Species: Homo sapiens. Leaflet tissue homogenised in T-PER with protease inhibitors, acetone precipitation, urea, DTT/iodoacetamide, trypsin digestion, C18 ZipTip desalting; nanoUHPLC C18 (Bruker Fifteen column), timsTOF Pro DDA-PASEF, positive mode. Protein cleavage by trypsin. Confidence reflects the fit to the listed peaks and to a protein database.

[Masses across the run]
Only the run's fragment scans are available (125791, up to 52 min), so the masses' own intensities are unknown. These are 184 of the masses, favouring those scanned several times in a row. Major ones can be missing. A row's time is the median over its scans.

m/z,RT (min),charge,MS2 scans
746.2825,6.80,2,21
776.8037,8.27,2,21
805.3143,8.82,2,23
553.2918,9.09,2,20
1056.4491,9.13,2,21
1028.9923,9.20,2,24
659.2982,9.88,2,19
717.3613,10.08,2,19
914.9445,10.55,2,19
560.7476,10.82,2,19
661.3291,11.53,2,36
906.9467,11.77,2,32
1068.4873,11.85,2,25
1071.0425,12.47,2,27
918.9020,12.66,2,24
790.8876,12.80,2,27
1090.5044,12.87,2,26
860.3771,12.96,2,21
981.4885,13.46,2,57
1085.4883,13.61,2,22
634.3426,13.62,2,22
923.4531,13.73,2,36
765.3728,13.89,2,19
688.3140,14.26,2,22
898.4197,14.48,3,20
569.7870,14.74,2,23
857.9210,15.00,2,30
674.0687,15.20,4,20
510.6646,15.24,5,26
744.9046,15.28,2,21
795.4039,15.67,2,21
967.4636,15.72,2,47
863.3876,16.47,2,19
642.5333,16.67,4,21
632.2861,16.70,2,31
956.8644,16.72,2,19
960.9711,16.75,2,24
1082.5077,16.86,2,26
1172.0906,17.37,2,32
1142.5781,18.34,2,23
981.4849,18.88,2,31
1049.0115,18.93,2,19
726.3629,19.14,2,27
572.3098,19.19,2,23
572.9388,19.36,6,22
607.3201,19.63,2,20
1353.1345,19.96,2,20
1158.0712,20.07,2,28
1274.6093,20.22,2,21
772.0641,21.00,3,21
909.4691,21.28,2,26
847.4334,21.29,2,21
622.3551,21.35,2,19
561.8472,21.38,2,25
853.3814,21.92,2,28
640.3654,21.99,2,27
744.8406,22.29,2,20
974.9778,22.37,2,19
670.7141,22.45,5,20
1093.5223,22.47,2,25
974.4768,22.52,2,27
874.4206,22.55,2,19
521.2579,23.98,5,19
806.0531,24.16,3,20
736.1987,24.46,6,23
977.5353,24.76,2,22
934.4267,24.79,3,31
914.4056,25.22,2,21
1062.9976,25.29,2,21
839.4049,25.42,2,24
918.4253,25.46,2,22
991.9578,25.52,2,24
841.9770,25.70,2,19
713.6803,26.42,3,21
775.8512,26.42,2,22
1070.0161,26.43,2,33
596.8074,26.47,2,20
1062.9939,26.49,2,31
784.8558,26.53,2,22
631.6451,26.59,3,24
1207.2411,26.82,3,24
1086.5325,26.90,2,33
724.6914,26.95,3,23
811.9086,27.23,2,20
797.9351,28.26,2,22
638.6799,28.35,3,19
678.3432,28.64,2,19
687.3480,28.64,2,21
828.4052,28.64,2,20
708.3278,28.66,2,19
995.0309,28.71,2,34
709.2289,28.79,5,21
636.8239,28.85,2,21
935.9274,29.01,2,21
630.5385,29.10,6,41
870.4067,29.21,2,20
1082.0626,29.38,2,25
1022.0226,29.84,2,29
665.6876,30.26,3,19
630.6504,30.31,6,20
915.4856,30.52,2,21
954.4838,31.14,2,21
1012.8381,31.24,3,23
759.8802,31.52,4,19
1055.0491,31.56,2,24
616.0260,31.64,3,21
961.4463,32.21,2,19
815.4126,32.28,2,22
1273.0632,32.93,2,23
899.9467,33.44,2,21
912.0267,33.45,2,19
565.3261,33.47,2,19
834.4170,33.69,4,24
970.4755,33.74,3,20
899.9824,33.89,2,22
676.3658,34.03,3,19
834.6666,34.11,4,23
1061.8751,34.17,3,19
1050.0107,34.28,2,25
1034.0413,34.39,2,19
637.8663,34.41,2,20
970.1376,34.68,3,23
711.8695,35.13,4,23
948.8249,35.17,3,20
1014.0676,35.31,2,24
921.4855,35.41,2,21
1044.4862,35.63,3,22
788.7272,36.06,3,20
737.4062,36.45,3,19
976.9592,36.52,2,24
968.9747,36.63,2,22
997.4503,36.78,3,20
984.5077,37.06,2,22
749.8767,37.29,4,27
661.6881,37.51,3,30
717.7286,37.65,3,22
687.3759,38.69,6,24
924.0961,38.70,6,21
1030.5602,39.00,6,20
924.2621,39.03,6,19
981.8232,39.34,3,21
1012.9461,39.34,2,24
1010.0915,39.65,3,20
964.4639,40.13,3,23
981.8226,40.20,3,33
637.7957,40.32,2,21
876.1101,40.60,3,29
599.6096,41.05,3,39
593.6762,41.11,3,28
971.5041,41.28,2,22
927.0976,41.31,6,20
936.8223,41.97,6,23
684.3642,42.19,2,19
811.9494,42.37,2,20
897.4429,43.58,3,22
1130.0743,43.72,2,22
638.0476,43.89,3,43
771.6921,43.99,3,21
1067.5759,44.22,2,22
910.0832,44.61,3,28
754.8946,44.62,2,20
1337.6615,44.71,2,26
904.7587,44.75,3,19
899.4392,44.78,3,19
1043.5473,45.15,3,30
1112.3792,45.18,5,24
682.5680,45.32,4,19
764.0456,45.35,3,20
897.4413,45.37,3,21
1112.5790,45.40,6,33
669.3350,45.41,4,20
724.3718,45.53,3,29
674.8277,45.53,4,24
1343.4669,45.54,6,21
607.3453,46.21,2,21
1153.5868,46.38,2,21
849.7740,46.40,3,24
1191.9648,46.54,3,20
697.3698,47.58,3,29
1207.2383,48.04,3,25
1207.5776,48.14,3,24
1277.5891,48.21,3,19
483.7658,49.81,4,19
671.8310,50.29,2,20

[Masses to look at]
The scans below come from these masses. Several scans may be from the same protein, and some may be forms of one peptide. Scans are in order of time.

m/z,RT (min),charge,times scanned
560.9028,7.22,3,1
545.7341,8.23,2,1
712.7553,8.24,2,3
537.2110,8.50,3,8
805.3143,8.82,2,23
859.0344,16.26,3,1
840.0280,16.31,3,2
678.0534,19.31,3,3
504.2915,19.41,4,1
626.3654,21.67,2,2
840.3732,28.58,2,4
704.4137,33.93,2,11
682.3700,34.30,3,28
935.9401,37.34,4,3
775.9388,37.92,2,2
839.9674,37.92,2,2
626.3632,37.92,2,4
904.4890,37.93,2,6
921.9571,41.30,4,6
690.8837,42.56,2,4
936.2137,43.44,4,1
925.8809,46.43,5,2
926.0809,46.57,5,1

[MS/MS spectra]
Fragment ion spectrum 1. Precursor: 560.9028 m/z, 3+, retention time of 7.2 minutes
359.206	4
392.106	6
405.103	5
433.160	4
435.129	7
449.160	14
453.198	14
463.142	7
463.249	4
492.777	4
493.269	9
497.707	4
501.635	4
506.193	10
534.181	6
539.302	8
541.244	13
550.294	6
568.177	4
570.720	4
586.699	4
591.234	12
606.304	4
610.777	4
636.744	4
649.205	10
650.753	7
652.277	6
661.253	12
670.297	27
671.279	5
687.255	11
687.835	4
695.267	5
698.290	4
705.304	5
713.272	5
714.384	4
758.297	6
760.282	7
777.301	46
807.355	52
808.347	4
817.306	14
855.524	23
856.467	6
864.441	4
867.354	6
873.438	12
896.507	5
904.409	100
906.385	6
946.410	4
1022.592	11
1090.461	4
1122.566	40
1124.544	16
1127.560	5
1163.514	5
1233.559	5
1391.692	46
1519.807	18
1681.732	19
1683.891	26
What each peak is: 541.24 = y4, 670.30 = y5, 807.36 = y6, 904.41 = y7, 1090.46 = y9, 449.16 = b3, 591.23 = b5, 777.30 = b7, 650.75 = b11++, 652.28 = y5-H2O, 760.28 = b7-NH3, 497.71 = b9-NH3++, 392.11 = C[Carbamidomethyl]C[Carbamidomethyl]A internal, 463.14 = C[Carbamidomethyl]C[Carbamidomethyl]AA internal, 687.26 = PHEC[Carbamidomethyl]Y internal, 758.30 = PHEC[Carbamidomethyl]YA internal
Candidate: KC[Carbamidomethyl]C[Carbamidomethyl]AAADPHEC[Carbamidomethyl]YAK
Match confidence: confident
Other contenders: none close
Source protein: Albumin (ALB, P02768)

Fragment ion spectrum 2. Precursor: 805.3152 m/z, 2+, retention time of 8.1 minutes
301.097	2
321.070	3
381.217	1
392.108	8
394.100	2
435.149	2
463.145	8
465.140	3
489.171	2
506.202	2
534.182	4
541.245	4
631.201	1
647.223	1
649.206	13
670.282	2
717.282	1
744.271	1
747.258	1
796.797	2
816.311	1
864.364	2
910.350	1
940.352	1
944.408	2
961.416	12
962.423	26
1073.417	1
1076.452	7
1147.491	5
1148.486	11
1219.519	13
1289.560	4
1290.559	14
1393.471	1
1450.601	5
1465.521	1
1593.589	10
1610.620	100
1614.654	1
What each peak is: 381.22 = y3, 541.25 = y4, 670.28 = y5, 864.36 = y6, 961.42 = y7, 1076.45 = y8, 1147.49 = y9, 1289.56 = y11, 321.07 = b2, 392.11 = b3, 463.15 = b4, 534.18 = b5, 649.21 = b6, 940.35 = b8, 944.41 = y7-NH3, 631.20 = b6-H2O, 435.15 = a4, 796.80 = precursor-NH3++, 647.22 = H[Carbamidomethyl]EC[Carbamidomethyl]Y internal
Candidate: C[Carbamidomethyl]C[Carbamidomethyl]AAADPH[Carbamidomethyl]EC[Carbamidomethyl]YAK
Match confidence: fairly confident
Other contenders: none close
Source protein: Albumin (ALB, P02768)

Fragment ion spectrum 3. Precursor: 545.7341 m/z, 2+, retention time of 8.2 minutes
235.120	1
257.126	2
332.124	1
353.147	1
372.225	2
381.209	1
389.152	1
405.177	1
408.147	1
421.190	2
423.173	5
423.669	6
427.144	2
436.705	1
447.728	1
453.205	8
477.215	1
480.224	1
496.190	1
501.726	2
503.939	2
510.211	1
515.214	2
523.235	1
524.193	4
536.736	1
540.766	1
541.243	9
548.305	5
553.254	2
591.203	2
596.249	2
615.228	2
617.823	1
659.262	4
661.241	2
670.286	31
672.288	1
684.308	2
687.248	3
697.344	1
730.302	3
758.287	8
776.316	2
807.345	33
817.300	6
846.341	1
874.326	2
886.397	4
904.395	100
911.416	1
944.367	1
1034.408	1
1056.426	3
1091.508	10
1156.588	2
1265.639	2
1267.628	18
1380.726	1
Relative to scan 2, the neutral mass is about 519.16 Da lighter. The peaks in common include scan 2's y3, y4 and y5. Moved by the same mass: that scan's b8 to 421.19 (b4 here).
What each peak is: 381.21 = y3, 541.24 = y4, 670.29 = y5, 807.35 = y6, 904.40 = y7, 510.21 = y8++, 421.19 = b4, 944.37 = b8, 523.24 = y4-H2O, 886.40 = y7-H2O, 536.74 = precursor-H2O++, 235.12 = PH internal, 524.19 = PHEC[Carbamidomethyl] internal, 758.29 = PHEC[Carbamidomethyl]YA internal
Candidate: ADPHEC[Carbamidomethyl]YAK
Match confidence: confident
Other contenders: none close
Source protein: Albumin (ALB, P02768)

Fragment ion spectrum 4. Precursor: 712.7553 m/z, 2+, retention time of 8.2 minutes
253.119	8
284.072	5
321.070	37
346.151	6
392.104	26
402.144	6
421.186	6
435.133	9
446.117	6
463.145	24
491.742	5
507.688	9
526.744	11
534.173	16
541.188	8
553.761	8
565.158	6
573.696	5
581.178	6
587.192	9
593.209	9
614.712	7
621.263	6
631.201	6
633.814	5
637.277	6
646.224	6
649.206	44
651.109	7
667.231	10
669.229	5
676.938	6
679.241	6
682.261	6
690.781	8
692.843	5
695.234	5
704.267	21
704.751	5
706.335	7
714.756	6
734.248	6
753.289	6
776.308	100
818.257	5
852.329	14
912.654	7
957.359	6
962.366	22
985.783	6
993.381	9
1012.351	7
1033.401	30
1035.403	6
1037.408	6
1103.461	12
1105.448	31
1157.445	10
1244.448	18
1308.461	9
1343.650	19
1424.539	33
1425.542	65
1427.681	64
Relative to scan 2, this peptide measures about 185.12 Da lighter. Recurring here: scan 2's b2, b3, b4, b5 and b6. Shifted by that mass: scan 2's y6 to 679.24 (y5 here), y7 to 776.31 (y6 here), y9 to 962.37 (y8 here).
What each peak is: 253.12 = y2, 679.24 = y5, 776.31 = y6, 962.37 = y8, 1033.40 = y9, 321.07 = b2, 392.10 = b3, 463.15 = b4, 534.17 = b5, 649.21 = b6, 1012.35 = b9, 631.20 = b6-H2O
Candidate: C[Carbamidomethyl]C[Carbamidomethyl]AAADPHEC[Carbamidomethyl]YA
Match confidence: confident
Other contenders: none close
Source protein: Albumin (ALB, P02768)

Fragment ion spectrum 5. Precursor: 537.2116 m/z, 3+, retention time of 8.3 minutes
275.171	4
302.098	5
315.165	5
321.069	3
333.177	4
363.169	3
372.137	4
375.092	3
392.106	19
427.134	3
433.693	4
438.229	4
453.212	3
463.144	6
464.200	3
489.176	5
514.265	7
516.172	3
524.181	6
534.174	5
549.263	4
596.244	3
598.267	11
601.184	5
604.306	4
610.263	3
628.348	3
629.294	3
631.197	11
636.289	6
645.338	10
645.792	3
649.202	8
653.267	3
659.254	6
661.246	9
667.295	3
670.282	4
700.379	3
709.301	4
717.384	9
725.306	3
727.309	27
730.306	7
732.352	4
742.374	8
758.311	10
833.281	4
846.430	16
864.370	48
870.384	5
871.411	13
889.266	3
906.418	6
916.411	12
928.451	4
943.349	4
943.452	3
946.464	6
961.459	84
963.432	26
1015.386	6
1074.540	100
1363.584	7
What each peak is: none made
Candidate: unidentified

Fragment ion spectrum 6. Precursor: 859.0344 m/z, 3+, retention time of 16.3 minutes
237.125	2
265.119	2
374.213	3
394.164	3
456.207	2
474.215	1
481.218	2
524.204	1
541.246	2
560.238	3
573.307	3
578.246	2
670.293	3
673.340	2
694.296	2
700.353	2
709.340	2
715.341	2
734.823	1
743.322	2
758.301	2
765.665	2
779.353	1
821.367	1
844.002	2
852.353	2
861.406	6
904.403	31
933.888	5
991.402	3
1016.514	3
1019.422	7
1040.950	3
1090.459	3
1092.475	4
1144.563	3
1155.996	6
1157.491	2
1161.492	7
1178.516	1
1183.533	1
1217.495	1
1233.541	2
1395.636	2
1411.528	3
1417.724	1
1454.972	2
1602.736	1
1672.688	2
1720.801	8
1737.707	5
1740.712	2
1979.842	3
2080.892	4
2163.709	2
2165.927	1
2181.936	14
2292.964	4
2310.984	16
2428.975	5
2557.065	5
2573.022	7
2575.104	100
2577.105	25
Compared with scan 1, this peptide measures about 894.39 Da heavier. The peaks in common include scan 1's y4, y5, y7 and y9.
What each peak is: 541.25 = y4, 670.29 = y5, 904.40 = y7, 1019.42 = y8, 1090.46 = y9, 1161.49 = y10, 1737.71 = y14, 933.89 = y15++, 1979.84 = y16, 2080.89 = y17, 1040.95 = y17++, 2181.94 = y18, 2310.98 = y19, 1156.00 = y19++, 265.12 = b2, 394.16 = b3, 709.34 = b6, 1183.53 = b9, 743.32 = b12++, 2428.98 = b20, 2292.96 = y19-H2O, 578.25 = b5-H2O, 237.13 = a2, 2575.10 = precursor
Candidate: TYETTLEK[Carbamidomethyl]C[Carbamidomethyl]C[Carbamidomethyl]AAADPHEC[Carbamidomethyl]YAK
Match confidence: fairly confident
Other contenders: TYETTLE[Carbamidomethyl]KC[Carbamidomethyl]C[Carbamidomethyl]AAADPHEC[Carbamidomethyl]YAK (doubtful)
Same sequence; the site is what is uncertain.
Source protein: Albumin (ALB, P02768)

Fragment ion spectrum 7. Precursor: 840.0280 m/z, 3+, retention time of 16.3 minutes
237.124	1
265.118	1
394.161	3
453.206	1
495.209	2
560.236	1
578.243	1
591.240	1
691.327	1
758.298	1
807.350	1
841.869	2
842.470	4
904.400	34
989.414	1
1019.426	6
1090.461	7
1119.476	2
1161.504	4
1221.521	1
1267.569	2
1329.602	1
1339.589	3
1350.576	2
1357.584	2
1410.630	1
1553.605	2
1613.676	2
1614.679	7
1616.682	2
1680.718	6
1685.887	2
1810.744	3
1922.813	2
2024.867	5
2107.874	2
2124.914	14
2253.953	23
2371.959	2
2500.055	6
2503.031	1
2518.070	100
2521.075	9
Against scan 6, the neutral mass is about 57.02 Da lighter. Shared peaks include scan 6's b2, b3, y7, y8, y9 and y10. Shifted by that mass: scan 6's b20 to 2371.96, y16 to 1922.81, y18 to 2124.91, y19 to 2253.95.
What each peak is: 807.35 = y6, 904.40 = y7, 1019.43 = y8, 1090.46 = y9, 1161.50 = y10, 1922.81 = y16, 2124.91 = y18, 2253.95 = y19, 265.12 = b2, 394.16 = b3, 495.21 = b4, 1357.58 = b11, 1614.68 = b14, 989.41 = b17++, 2371.96 = b20, 2107.87 = y18-NH3, 578.24 = b5-H2O, 691.33 = b6-H2O, 237.12 = a2, 2518.07 = precursor, 758.30 = PHEC[Carbamidomethyl]YA internal
Candidate: TYETTLEKC[Carbamidomethyl]C[Carbamidomethyl]AAADPHEC[Carbamidomethyl]YAK
Match confidence: confident
Other contenders: none close
Source protein: Albumin (ALB, P02768)

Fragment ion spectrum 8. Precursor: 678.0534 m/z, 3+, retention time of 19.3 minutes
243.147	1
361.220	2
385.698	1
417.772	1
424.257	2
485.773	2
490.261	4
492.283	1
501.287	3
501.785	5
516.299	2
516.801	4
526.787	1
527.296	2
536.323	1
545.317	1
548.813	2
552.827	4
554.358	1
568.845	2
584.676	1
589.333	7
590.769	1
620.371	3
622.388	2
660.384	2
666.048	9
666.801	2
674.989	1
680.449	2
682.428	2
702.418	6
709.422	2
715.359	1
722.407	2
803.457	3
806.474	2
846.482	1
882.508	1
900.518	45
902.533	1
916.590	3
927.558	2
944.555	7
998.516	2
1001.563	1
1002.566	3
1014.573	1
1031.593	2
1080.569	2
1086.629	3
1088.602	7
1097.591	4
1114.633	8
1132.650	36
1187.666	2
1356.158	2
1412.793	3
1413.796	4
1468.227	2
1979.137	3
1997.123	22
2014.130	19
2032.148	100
What each peak is: 361.22 = y3, 490.26 = y4, 589.33 = y5, 702.42 = y6, 803.46 = y7, 900.52 = y8, 1001.56 = y9, 501.29 = y9++, 1088.60 = y10, 1187.67 = y11, 1412.79 = y13, 620.37 = b5, 944.56 = b8, 1031.59 = b9, 516.30 = b9++, 1132.65 = b10, 722.41 = b13++, 882.51 = y8-H2O, 492.28 = y9-H2O++, 1014.57 = b9-NH3, 1114.63 = b10-H2O, 2032.15 = precursor, 424.26 = VPQV internal, 1413.80 = y13 isotope
Candidate: YTKKVPQVSTPTLVEVSR
Match confidence: confident
Other contenders: none close
Source protein: Albumin (ALB, P02768)

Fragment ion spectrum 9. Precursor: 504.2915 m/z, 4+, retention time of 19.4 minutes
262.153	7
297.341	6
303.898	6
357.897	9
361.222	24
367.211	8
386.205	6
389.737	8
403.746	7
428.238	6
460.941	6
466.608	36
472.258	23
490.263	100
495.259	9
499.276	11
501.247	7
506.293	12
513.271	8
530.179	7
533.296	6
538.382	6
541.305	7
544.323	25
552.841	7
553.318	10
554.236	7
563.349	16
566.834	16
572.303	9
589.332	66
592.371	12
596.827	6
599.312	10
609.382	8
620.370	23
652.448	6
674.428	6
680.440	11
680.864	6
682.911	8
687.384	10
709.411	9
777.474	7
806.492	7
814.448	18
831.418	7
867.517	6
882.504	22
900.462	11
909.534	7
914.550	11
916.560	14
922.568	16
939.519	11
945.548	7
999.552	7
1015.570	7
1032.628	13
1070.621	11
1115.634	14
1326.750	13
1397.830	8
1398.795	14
What each peak is: 262.15 = y2, 361.22 = y3, 490.26 = y4, 589.33 = y5, 882.50 = y8, 541.31 = y15+++, 620.37 = b5, 472.26 = y4-H2O, 572.30 = y5-NH3, 513.27 = PQVST internal
Candidate: YTKKVPQVSTPT[Dehydrated]LVEVSR
Match confidence: doubtful
Other contenders: YTKKVPQVST[Dehydrated]PTLVEVSR (doubtful)
Same sequence; the site is what is uncertain.
Source protein: Albumin (ALB, P02768), if the peptide is right

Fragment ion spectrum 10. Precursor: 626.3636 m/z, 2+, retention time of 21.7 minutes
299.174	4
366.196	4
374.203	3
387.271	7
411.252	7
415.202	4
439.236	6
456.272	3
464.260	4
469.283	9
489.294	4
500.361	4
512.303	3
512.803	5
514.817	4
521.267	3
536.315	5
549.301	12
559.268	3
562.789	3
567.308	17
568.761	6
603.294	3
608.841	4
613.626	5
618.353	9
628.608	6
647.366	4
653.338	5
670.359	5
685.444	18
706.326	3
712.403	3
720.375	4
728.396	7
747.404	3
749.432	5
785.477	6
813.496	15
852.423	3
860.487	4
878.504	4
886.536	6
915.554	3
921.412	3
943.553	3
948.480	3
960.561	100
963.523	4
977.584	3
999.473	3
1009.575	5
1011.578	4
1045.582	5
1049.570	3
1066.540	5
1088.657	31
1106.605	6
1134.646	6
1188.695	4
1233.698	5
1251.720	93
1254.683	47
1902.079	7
What each peak is: 387.27 = y3, 500.36 = y4, 685.44 = y6, 813.50 = y7, 960.56 = y8, 1088.66 = y9, 439.24 = b3, 943.55 = y8-NH3, 536.32 = y9-NH3++, 1251.72 = precursor, 299.17 = NAL internal
Candidate: YKFQNALLVR
Match confidence: confident
Other contenders: none close
Source protein: Albumin (ALB, P02768)

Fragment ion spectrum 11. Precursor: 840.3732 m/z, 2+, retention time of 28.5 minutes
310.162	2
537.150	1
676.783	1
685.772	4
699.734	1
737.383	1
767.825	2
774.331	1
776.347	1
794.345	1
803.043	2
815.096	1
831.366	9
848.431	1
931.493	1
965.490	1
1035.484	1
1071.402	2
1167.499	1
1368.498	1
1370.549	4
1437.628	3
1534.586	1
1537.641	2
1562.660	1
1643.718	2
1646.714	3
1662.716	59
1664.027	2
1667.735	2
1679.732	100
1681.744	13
What each peak is: 737.38 = y6, 1035.48 = y8, 1437.63 = y11, 776.35 = y12++, 1071.40 = b8, 1370.55 = b11, 767.83 = y12-NH3++, 774.33 = b6-H2O, 831.37 = precursor-H2O++, 1679.73 = precursor
Candidate: QNC[Carbamidomethyl]ELFEQLGEYK plus a sodium ion in place of a proton (+21.982 Da), site not determined
Match confidence: tentative
Other contenders: none close
Source protein: Albumin (ALB, P02768), if the peptide is right

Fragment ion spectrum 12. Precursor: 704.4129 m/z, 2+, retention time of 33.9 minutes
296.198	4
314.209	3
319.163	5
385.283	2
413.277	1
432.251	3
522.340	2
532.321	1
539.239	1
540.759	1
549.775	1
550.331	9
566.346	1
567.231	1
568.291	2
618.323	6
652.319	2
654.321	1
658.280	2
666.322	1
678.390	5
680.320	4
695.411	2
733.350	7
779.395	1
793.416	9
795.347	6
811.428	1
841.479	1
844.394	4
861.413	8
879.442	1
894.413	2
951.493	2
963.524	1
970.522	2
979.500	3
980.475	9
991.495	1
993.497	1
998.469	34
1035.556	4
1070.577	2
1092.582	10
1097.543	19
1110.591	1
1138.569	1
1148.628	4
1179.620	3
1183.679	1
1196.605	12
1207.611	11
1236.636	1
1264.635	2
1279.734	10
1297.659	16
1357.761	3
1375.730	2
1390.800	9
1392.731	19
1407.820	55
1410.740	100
What each peak is: 841.48 = y7, 970.52 = y8, 1279.73 = y11, 1035.56 = b9, 1148.63 = b10, 550.33 = b5-NH3, 678.39 = b6-H2O, 695.41 = precursor-H2O++, 1407.82 = precursor
Candidate: KPLVEEPQNLIK
Match confidence: leaning
Other contenders: none close
Source protein: Albumin (ALB, P02768), if the peptide is right

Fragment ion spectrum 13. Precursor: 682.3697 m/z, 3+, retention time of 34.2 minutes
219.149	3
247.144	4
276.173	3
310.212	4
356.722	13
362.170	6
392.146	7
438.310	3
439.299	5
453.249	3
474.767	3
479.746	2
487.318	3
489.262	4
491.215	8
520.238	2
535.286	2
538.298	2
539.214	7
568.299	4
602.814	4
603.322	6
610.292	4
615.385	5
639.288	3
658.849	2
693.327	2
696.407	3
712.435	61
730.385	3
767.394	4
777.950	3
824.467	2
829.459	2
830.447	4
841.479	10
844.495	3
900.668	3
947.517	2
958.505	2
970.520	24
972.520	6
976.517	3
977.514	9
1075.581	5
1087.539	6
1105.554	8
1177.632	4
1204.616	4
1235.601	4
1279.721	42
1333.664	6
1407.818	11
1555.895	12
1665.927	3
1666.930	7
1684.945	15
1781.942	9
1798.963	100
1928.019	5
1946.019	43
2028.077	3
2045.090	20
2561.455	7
What each peak is: 487.32 = y4, 615.39 = y5, 712.44 = y6, 356.72 = y6++, 841.48 = y7, 970.52 = y8, 1279.72 = y11, 1407.82 = y12, 777.95 = y13++, 1798.96 = y15, 1946.02 = y16, 247.14 = b2, 362.17 = b3, 491.22 = b4, 976.52 = b8, 1075.58 = b9, 538.30 = b9++, 1204.62 = b10, 602.81 = b10++, 1333.66 = b11, 1665.93 = y14-H2O, 1666.93 = y14-NH3, 1781.94 = y15-NH3, 1928.02 = y16-H2O, 958.51 = b8-H2O, 479.75 = b8-H2O++, 219.15 = a2, 2045.09 = precursor, 276.17 = FK internal, 310.21 = PLV internal, 392.15 = FDE internal, 438.31 = KPLV internal, 453.25 = PQNL internal, 520.24 = DEFK internal, 539.21 = FDEF internal, 568.30 = PLVEE internal
Candidate: VFDEFKPLVEEPQNLIK
Match confidence: confident
Other contenders: none close
Source protein: Albumin (ALB, P02768)

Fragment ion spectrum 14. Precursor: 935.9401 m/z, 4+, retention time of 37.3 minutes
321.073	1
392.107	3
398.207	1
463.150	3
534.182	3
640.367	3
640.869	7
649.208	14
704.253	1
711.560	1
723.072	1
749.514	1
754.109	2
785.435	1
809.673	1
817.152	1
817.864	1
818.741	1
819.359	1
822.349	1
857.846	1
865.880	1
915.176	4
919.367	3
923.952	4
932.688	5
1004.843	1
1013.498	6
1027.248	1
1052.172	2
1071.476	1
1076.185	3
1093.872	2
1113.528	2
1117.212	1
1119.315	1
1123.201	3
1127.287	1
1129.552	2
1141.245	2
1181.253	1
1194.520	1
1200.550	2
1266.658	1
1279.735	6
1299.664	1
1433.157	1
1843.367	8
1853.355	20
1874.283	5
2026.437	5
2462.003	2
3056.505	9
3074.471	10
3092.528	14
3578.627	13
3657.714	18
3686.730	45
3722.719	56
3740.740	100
What each peak is: 1279.74 = y11, 640.37 = y11++, 785.44 = y12++, 3092.53 = y24, 1117.21 = y27+++, 321.07 = b2, 392.11 = b3, 463.15 = b4, 534.18 = b5, 649.21 = b6, 2462.00 = b19, 3074.47 = y24-H2O, 3740.74 = precursor
Candidate: C[Carbamidomethyl]C[Carbamidomethyl]AAADPHEC[Carbamidomethyl]YAKVFDEFK[Hex]PLVEEPQNLIK
Match confidence: doubtful
Other contenders: C[Carbamidomethyl]C[Carbamidomethyl]AAADPHEC[Carbamidomethyl]YAK[Hex]VFDEFKPLVEEPQNLIK (doubtful)
Same sequence; the site is what is uncertain.
Source protein: Albumin (ALB, P02768), if the peptide is right

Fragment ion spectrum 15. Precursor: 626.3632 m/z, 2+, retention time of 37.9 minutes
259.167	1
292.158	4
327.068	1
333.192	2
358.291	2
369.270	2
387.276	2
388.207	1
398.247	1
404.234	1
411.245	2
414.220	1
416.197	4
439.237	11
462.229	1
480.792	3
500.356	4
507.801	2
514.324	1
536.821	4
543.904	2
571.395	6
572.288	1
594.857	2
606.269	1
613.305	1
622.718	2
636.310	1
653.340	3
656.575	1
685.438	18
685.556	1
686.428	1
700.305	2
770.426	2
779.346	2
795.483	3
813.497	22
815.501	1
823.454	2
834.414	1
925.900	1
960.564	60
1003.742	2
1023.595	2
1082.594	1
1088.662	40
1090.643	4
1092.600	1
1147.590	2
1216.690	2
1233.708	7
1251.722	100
Same precursor as scan 10, but 16 min later. The peaks in common include scan 10's b3, y3, y4, y6, y7, y8 and y9.
What each peak is: 387.28 = y3, 500.36 = y4, 571.40 = y5, 685.44 = y6, 813.50 = y7, 960.56 = y8, 480.79 = y8++, 1088.66 = y9, 439.24 = b3, 411.25 = a3, 1251.72 = precursor, 404.23 = KFQ internal
Candidate: YKFQNALLVR
Match confidence: confident
Other contenders: none close
Source protein: Albumin (ALB, P02768)

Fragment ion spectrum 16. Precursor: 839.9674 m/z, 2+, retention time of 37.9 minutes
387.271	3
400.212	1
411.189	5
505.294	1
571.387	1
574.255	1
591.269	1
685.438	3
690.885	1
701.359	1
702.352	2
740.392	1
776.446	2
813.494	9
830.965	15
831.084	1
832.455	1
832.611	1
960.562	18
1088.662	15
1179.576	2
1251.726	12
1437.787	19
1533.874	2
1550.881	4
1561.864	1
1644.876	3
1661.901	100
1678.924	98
Against scan 10, this peptide measures about 427.21 Da heavier. Recurring here: that scan's y3, y6, y7, y8 and y9.
What each peak is: 387.27 = y3, 571.39 = y5, 685.44 = y6, 813.49 = y7, 960.56 = y8, 1088.66 = y9, 1251.73 = y10, 690.89 = y11++, 1437.79 = y12, 1550.88 = y13, 591.27 = b5, 1179.58 = b10, 411.19 = b4-NH3, 574.26 = b5-NH3, 701.36 = b6-H2O, 702.35 = b6-NH3, 830.97 = precursor-H2O++, 1678.92 = precursor
Candidate: QLGEYKFQNALLVR
Match confidence: confident
Other contenders: none close
Source protein: Albumin (ALB, P02768)

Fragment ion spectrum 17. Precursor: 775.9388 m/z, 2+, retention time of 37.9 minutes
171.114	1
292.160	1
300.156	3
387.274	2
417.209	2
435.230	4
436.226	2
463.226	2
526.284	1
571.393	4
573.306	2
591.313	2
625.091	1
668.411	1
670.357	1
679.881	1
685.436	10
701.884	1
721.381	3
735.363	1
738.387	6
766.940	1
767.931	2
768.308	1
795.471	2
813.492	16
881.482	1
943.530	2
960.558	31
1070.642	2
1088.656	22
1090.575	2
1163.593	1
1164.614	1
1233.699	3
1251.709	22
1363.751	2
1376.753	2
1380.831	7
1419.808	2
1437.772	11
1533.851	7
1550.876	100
Against scan 16, the neutral mass is about 128.06 Da lighter. Recurring here: that scan's y3, y5, y6, y7, y8, y9, y10 and y12.
What each peak is: 387.27 = y3, 571.39 = y5, 685.44 = y6, 813.49 = y7, 960.56 = y8, 1088.66 = y9, 1251.71 = y10, 1437.77 = y12, 171.11 = b2, 300.16 = b3, 463.23 = b4, 591.31 = b5, 738.39 = b6, 1164.61 = b10, 1376.75 = b12, 668.41 = y6-NH3, 943.53 = y8-NH3, 1363.75 = y11-NH3, 573.31 = b5-H2O, 679.88 = b12-H2O++, 766.94 = precursor-H2O++, 1550.88 = precursor
Candidate: LGEYKFQNALLVR
Match confidence: confident
Other contenders: none close
Source protein: Albumin (ALB, P02768)

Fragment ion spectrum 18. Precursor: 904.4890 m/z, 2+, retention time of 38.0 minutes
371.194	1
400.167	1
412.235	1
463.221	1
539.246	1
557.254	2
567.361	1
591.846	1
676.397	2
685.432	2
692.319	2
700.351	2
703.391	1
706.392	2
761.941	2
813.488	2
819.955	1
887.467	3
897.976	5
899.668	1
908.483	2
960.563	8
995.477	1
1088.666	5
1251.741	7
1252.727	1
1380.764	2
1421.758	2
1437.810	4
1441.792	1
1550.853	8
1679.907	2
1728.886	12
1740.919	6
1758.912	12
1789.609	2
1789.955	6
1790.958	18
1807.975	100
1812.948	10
Relative to scan 16, this peptide measures about 129.04 Da heavier. The peaks in common include that scan's y6, y7, y8, y9, y10, y12 and y13.
What each peak is: 685.43 = y6, 813.49 = y7, 960.56 = y8, 1088.67 = y9, 1251.74 = y10, 1380.76 = y11, 1437.81 = y12, 1550.85 = y13, 371.19 = b3, 557.25 = b5, 995.48 = b8, 539.25 = b5-H2O, 1807.98 = precursor
Candidate: EQLGEYKFQNALLVR
Match confidence: confident
Other contenders: none close
Source protein: Albumin (ALB, P02768)

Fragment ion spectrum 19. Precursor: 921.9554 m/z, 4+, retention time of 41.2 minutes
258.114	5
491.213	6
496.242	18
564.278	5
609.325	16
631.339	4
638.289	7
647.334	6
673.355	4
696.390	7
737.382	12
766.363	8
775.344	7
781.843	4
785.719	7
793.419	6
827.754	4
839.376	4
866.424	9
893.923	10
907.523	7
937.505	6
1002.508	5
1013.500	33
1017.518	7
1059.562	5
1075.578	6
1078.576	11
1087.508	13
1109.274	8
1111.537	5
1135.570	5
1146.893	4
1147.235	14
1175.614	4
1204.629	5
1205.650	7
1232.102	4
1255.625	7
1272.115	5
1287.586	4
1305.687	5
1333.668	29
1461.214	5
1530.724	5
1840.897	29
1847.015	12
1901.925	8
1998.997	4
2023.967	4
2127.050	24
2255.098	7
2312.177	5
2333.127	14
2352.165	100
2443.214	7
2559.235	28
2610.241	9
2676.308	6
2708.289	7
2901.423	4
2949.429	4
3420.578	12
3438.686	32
What each peak is: 496.24 = y4, 609.33 = y5, 737.38 = y6, 866.42 = y7, 1013.50 = y8, 1255.63 = y10, 893.92 = y14++, 2127.05 = y17, 2255.10 = y18, 2352.17 = y19, 2610.24 = y21, 3438.69 = y28, 1146.89 = y28+++, 491.21 = b4, 638.29 = b5, 1075.58 = b9, 1204.63 = b10, 1333.67 = b11, 1078.58 = b18++, 2559.24 = b21, 1232.10 = y20-H2O++, 2901.42 = y24-H2O, 1147.24 = y28+++ isotope
Candidate: VFDEFKPLVEEPQNLIKQ[Deamidated]NC[Carbamidomethyl]ELFEQLGEYK
Match confidence: tentative
Other contenders: VFDEFKPLVEEPQNLIKQN[Deamidated]C[Carbamidomethyl]ELFEQLGEYK (doubtful); VFDEFKPLVEEPQN[Deamidated]LIKQNC[Carbamidomethyl]ELFEQLGEYK (doubtful)
Same sequence; the site is what is uncertain.
Source protein: Albumin (ALB, P02768)

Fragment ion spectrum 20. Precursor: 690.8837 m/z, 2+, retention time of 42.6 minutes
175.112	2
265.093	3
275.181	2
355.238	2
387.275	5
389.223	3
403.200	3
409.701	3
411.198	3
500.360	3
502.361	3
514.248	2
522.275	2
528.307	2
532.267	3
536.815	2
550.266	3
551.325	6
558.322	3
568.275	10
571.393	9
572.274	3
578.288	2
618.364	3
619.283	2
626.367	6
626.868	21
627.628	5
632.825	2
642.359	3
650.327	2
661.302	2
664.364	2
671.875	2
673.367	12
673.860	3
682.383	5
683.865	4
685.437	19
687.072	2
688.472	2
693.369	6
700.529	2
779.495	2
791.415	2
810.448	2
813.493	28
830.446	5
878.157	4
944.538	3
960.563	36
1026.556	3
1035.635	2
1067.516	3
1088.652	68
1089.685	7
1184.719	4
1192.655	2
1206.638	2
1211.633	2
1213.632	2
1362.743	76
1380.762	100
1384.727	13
Compared with scan 10, this peptide measures about 129.04 Da heavier. The peaks in common include that scan's y3, y4, y6, y7, y8 and y9. Shifted by that mass: scan 10's b3 to 568.28 (b4 here).
What each peak is: 387.28 = y3, 500.36 = y4, 571.39 = y5, 685.44 = y6, 813.49 = y7, 960.56 = y8, 1088.65 = y9, 626.37 = y10++, 568.28 = b4, 1206.64 = b10, 403.20 = b3-H2O, 550.27 = b4-H2O, 682.38 = precursor-NH3++, 1380.76 = precursor
Candidate: EYKFQNALLVR
Match confidence: confident
Other contenders: none close
Source protein: Albumin (ALB, P02768)

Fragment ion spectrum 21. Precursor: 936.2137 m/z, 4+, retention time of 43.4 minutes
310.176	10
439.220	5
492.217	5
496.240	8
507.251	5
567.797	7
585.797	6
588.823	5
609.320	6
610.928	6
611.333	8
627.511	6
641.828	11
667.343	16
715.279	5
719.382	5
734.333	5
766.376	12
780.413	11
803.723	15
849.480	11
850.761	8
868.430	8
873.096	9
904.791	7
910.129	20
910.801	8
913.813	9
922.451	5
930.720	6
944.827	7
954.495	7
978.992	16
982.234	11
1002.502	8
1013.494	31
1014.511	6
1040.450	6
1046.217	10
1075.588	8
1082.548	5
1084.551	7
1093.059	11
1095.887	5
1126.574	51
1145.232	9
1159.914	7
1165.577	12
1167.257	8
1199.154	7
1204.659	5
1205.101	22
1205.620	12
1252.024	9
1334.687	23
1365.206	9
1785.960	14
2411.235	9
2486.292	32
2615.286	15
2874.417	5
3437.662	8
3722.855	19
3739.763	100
What each peak is: none made
Candidate: unknown

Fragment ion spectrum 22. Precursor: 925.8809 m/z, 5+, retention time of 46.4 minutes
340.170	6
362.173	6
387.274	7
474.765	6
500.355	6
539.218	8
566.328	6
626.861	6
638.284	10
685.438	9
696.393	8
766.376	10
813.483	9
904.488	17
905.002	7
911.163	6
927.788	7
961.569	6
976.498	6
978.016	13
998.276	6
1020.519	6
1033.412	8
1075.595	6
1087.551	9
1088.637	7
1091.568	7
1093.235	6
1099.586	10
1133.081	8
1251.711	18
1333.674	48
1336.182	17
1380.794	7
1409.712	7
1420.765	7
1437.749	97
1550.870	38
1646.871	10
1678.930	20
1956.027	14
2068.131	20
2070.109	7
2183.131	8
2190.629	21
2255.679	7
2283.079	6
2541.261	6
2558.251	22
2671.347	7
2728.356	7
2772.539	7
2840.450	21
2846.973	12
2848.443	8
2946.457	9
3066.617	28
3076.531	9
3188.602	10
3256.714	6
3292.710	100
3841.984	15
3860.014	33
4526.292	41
Compared with scan 13, the neutral mass is about 2580.28 Da heavier. Recurring here: that scan's b3, b8, b9 and b11. Moved by the same mass, divided by the ion's charge: scan 13's y6 to 3292.71 (y27 here), y6++ to 1646.87 (y27++ here), y11 to 3860.01 (y32 here), y16 to 4526.29 (y37 here).
What each peak is: 387.27 = y3, 500.36 = y4, 685.44 = y6, 813.48 = y7, 1088.64 = y9, 1251.71 = y10, 1550.87 = y13, 1678.93 = y14, 904.49 = y15++, 978.02 = y16++, 2068.13 = y17, 2840.45 = y23, 1420.77 = y23++, 3292.71 = y27, 1646.87 = y27++, 3860.01 = y32, 4526.29 = y37, 362.17 = b3, 638.28 = b5, 766.38 = b6, 976.50 = b8, 1075.60 = b9, 1333.67 = b11, 2558.25 = b21, 2671.35 = b22, 1336.18 = b22++, 1409.71 = b23++, 3188.60 = b26, 3841.98 = y32-H2O, 2541.26 = b21-NH3, 539.22 = FDEF internal, 566.33 = PQNLI internal
Candidate: VFDEFKPLVEEPQNLIKQNC[Carbamidomethyl]ELFEQLGEYKFQNALLVR
Match confidence: confident
Other contenders: none close
Source protein: Albumin (ALB, P02768)

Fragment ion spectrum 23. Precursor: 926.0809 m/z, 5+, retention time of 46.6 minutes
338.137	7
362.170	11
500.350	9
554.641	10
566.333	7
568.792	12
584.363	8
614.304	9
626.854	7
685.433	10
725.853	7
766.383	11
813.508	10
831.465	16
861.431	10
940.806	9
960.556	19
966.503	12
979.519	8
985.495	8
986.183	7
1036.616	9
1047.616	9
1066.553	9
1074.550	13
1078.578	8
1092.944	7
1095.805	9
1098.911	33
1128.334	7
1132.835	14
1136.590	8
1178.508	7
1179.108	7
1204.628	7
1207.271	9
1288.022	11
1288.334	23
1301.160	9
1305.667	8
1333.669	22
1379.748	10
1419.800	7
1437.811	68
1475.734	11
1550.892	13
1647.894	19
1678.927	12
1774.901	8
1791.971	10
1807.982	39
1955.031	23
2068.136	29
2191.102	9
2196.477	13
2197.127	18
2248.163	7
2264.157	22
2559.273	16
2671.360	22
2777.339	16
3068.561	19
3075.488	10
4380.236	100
What each peak is: 500.35 = y4, 685.43 = y6, 813.51 = y7, 960.56 = y8, 1437.81 = y12, 1550.89 = y13, 1678.93 = y14, 1807.98 = y15, 1955.03 = y16, 2068.14 = y17, 2197.13 = y18, 1179.11 = y19++, 362.17 = b3, 766.38 = b6, 1204.63 = b10, 1333.67 = b11, 2671.36 = b22, 3075.49 = b25, 1419.80 = y12-H2O, 831.47 = y14-NH3++, 1305.67 = a11, 566.33 = PQNLI internal
Candidate: VFDEFKPLVEEPQNLIKQNC[Carbamidomethyl]ELFEQLGEYKFQNALLVR picked at isotope +1
Match confidence: tentative
Other contenders: VFDEFKPLVEEPQN[Deamidated]LIKQNC[Carbamidomethyl]ELFEQLGEYKFQNALLVR (doubtful); VFDEFKPLVEEPQNLIKQN[Deamidated]C[Carbamidomethyl]ELFEQLGEYKFQNALLVR (doubtful); VFDEFKPLVEEPQ[Deamidated]NLIKQNC[Carbamidomethyl]ELFEQLGEYKFQNALLVR (doubtful)
Source protein: Albumin (ALB, P02768)

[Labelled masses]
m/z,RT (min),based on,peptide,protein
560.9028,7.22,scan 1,KC[Carbamidomethyl]C[Carbamidomethyl]AAADPHEC[Carbamidomethyl]YAK,ALB
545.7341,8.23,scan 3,ADPHEC[Carbamidomethyl]YAK,ALB
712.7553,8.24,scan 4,C[Carbamidomethyl]C[Carbamidomethyl]AAADPHEC[Carbamidomethyl]YA,ALB
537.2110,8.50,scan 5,unassigned,-
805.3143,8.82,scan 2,C[Carbamidomethyl]C[Carbamidomethyl]AAADPH[Carbamidomethyl]EC[Carbamidomethyl]YAK,ALB
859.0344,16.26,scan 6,TYETTLEK[Carbamidomethyl]C[Carbamidomethyl]C[Carbamidomethyl]AAADPHEC[Carbamidomethyl]YAK (site uncertain),ALB
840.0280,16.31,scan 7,TYETTLEKC[Carbamidomethyl]C[Carbamidomethyl]AAADPHEC[Carbamidomethyl]YAK,ALB
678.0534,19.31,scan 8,YTKKVPQVSTPTLVEVSR,ALB
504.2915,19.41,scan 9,YTKKVPQVSTPT[Dehydrated]LVEVSR (only a guess),"ALB, if the peptide is right"
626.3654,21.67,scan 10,YKFQNALLVR,ALB
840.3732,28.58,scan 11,QNC[Carbamidomethyl]ELFEQLGEYK with a sodium ion in place of a proton (+21.982 Da); the site is not settled (only a guess),"ALB, if the peptide is right"
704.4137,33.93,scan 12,KPLVEEPQNLIK (uncertain),"ALB, if the peptide is right"
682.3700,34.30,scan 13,VFDEFKPLVEEPQNLIK,ALB
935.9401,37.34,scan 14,C[Carbamidomethyl]C[Carbamidomethyl]AAADPHEC[Carbamidomethyl]YAKVFDEFK[Hex]PLVEEPQNLIK (only a guess),"ALB, if the peptide is right"
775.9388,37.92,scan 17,LGEYKFQNALLVR,ALB
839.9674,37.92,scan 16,QLGEYKFQNALLVR,ALB
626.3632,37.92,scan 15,YKFQNALLVR,ALB
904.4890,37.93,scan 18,EQLGEYKFQNALLVR,ALB
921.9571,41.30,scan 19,VFDEFKPLVEEPQNLIKQ[Deamidated]NC[Carbamidomethyl]ELFEQLGEYK (site uncertain),ALB
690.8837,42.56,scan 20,EYKFQNALLVR,ALB
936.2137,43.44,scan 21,unassigned,-
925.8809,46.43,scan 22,VFDEFKPLVEEPQNLIKQNC[Carbamidomethyl]ELFEQLGEYKFQNALLVR,ALB
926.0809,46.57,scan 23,VFDEFKPLVEEPQNLIKQNC[Carbamidomethyl]ELFEQLGEYKFQNALLVR picked at isotope +1 (modification uncertain),ALB

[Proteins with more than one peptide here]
- Scans 1, 2, 3, 4, 6, 7, 8, 10, 13, 15, 16, 17, 18, 19, 20, 22 and 23: 14 peptides of Albumin (ALB, P02768). These scans cover residues 376-452 of its 609 residues. Scans 9, 11, 12 and 14 may belong here too.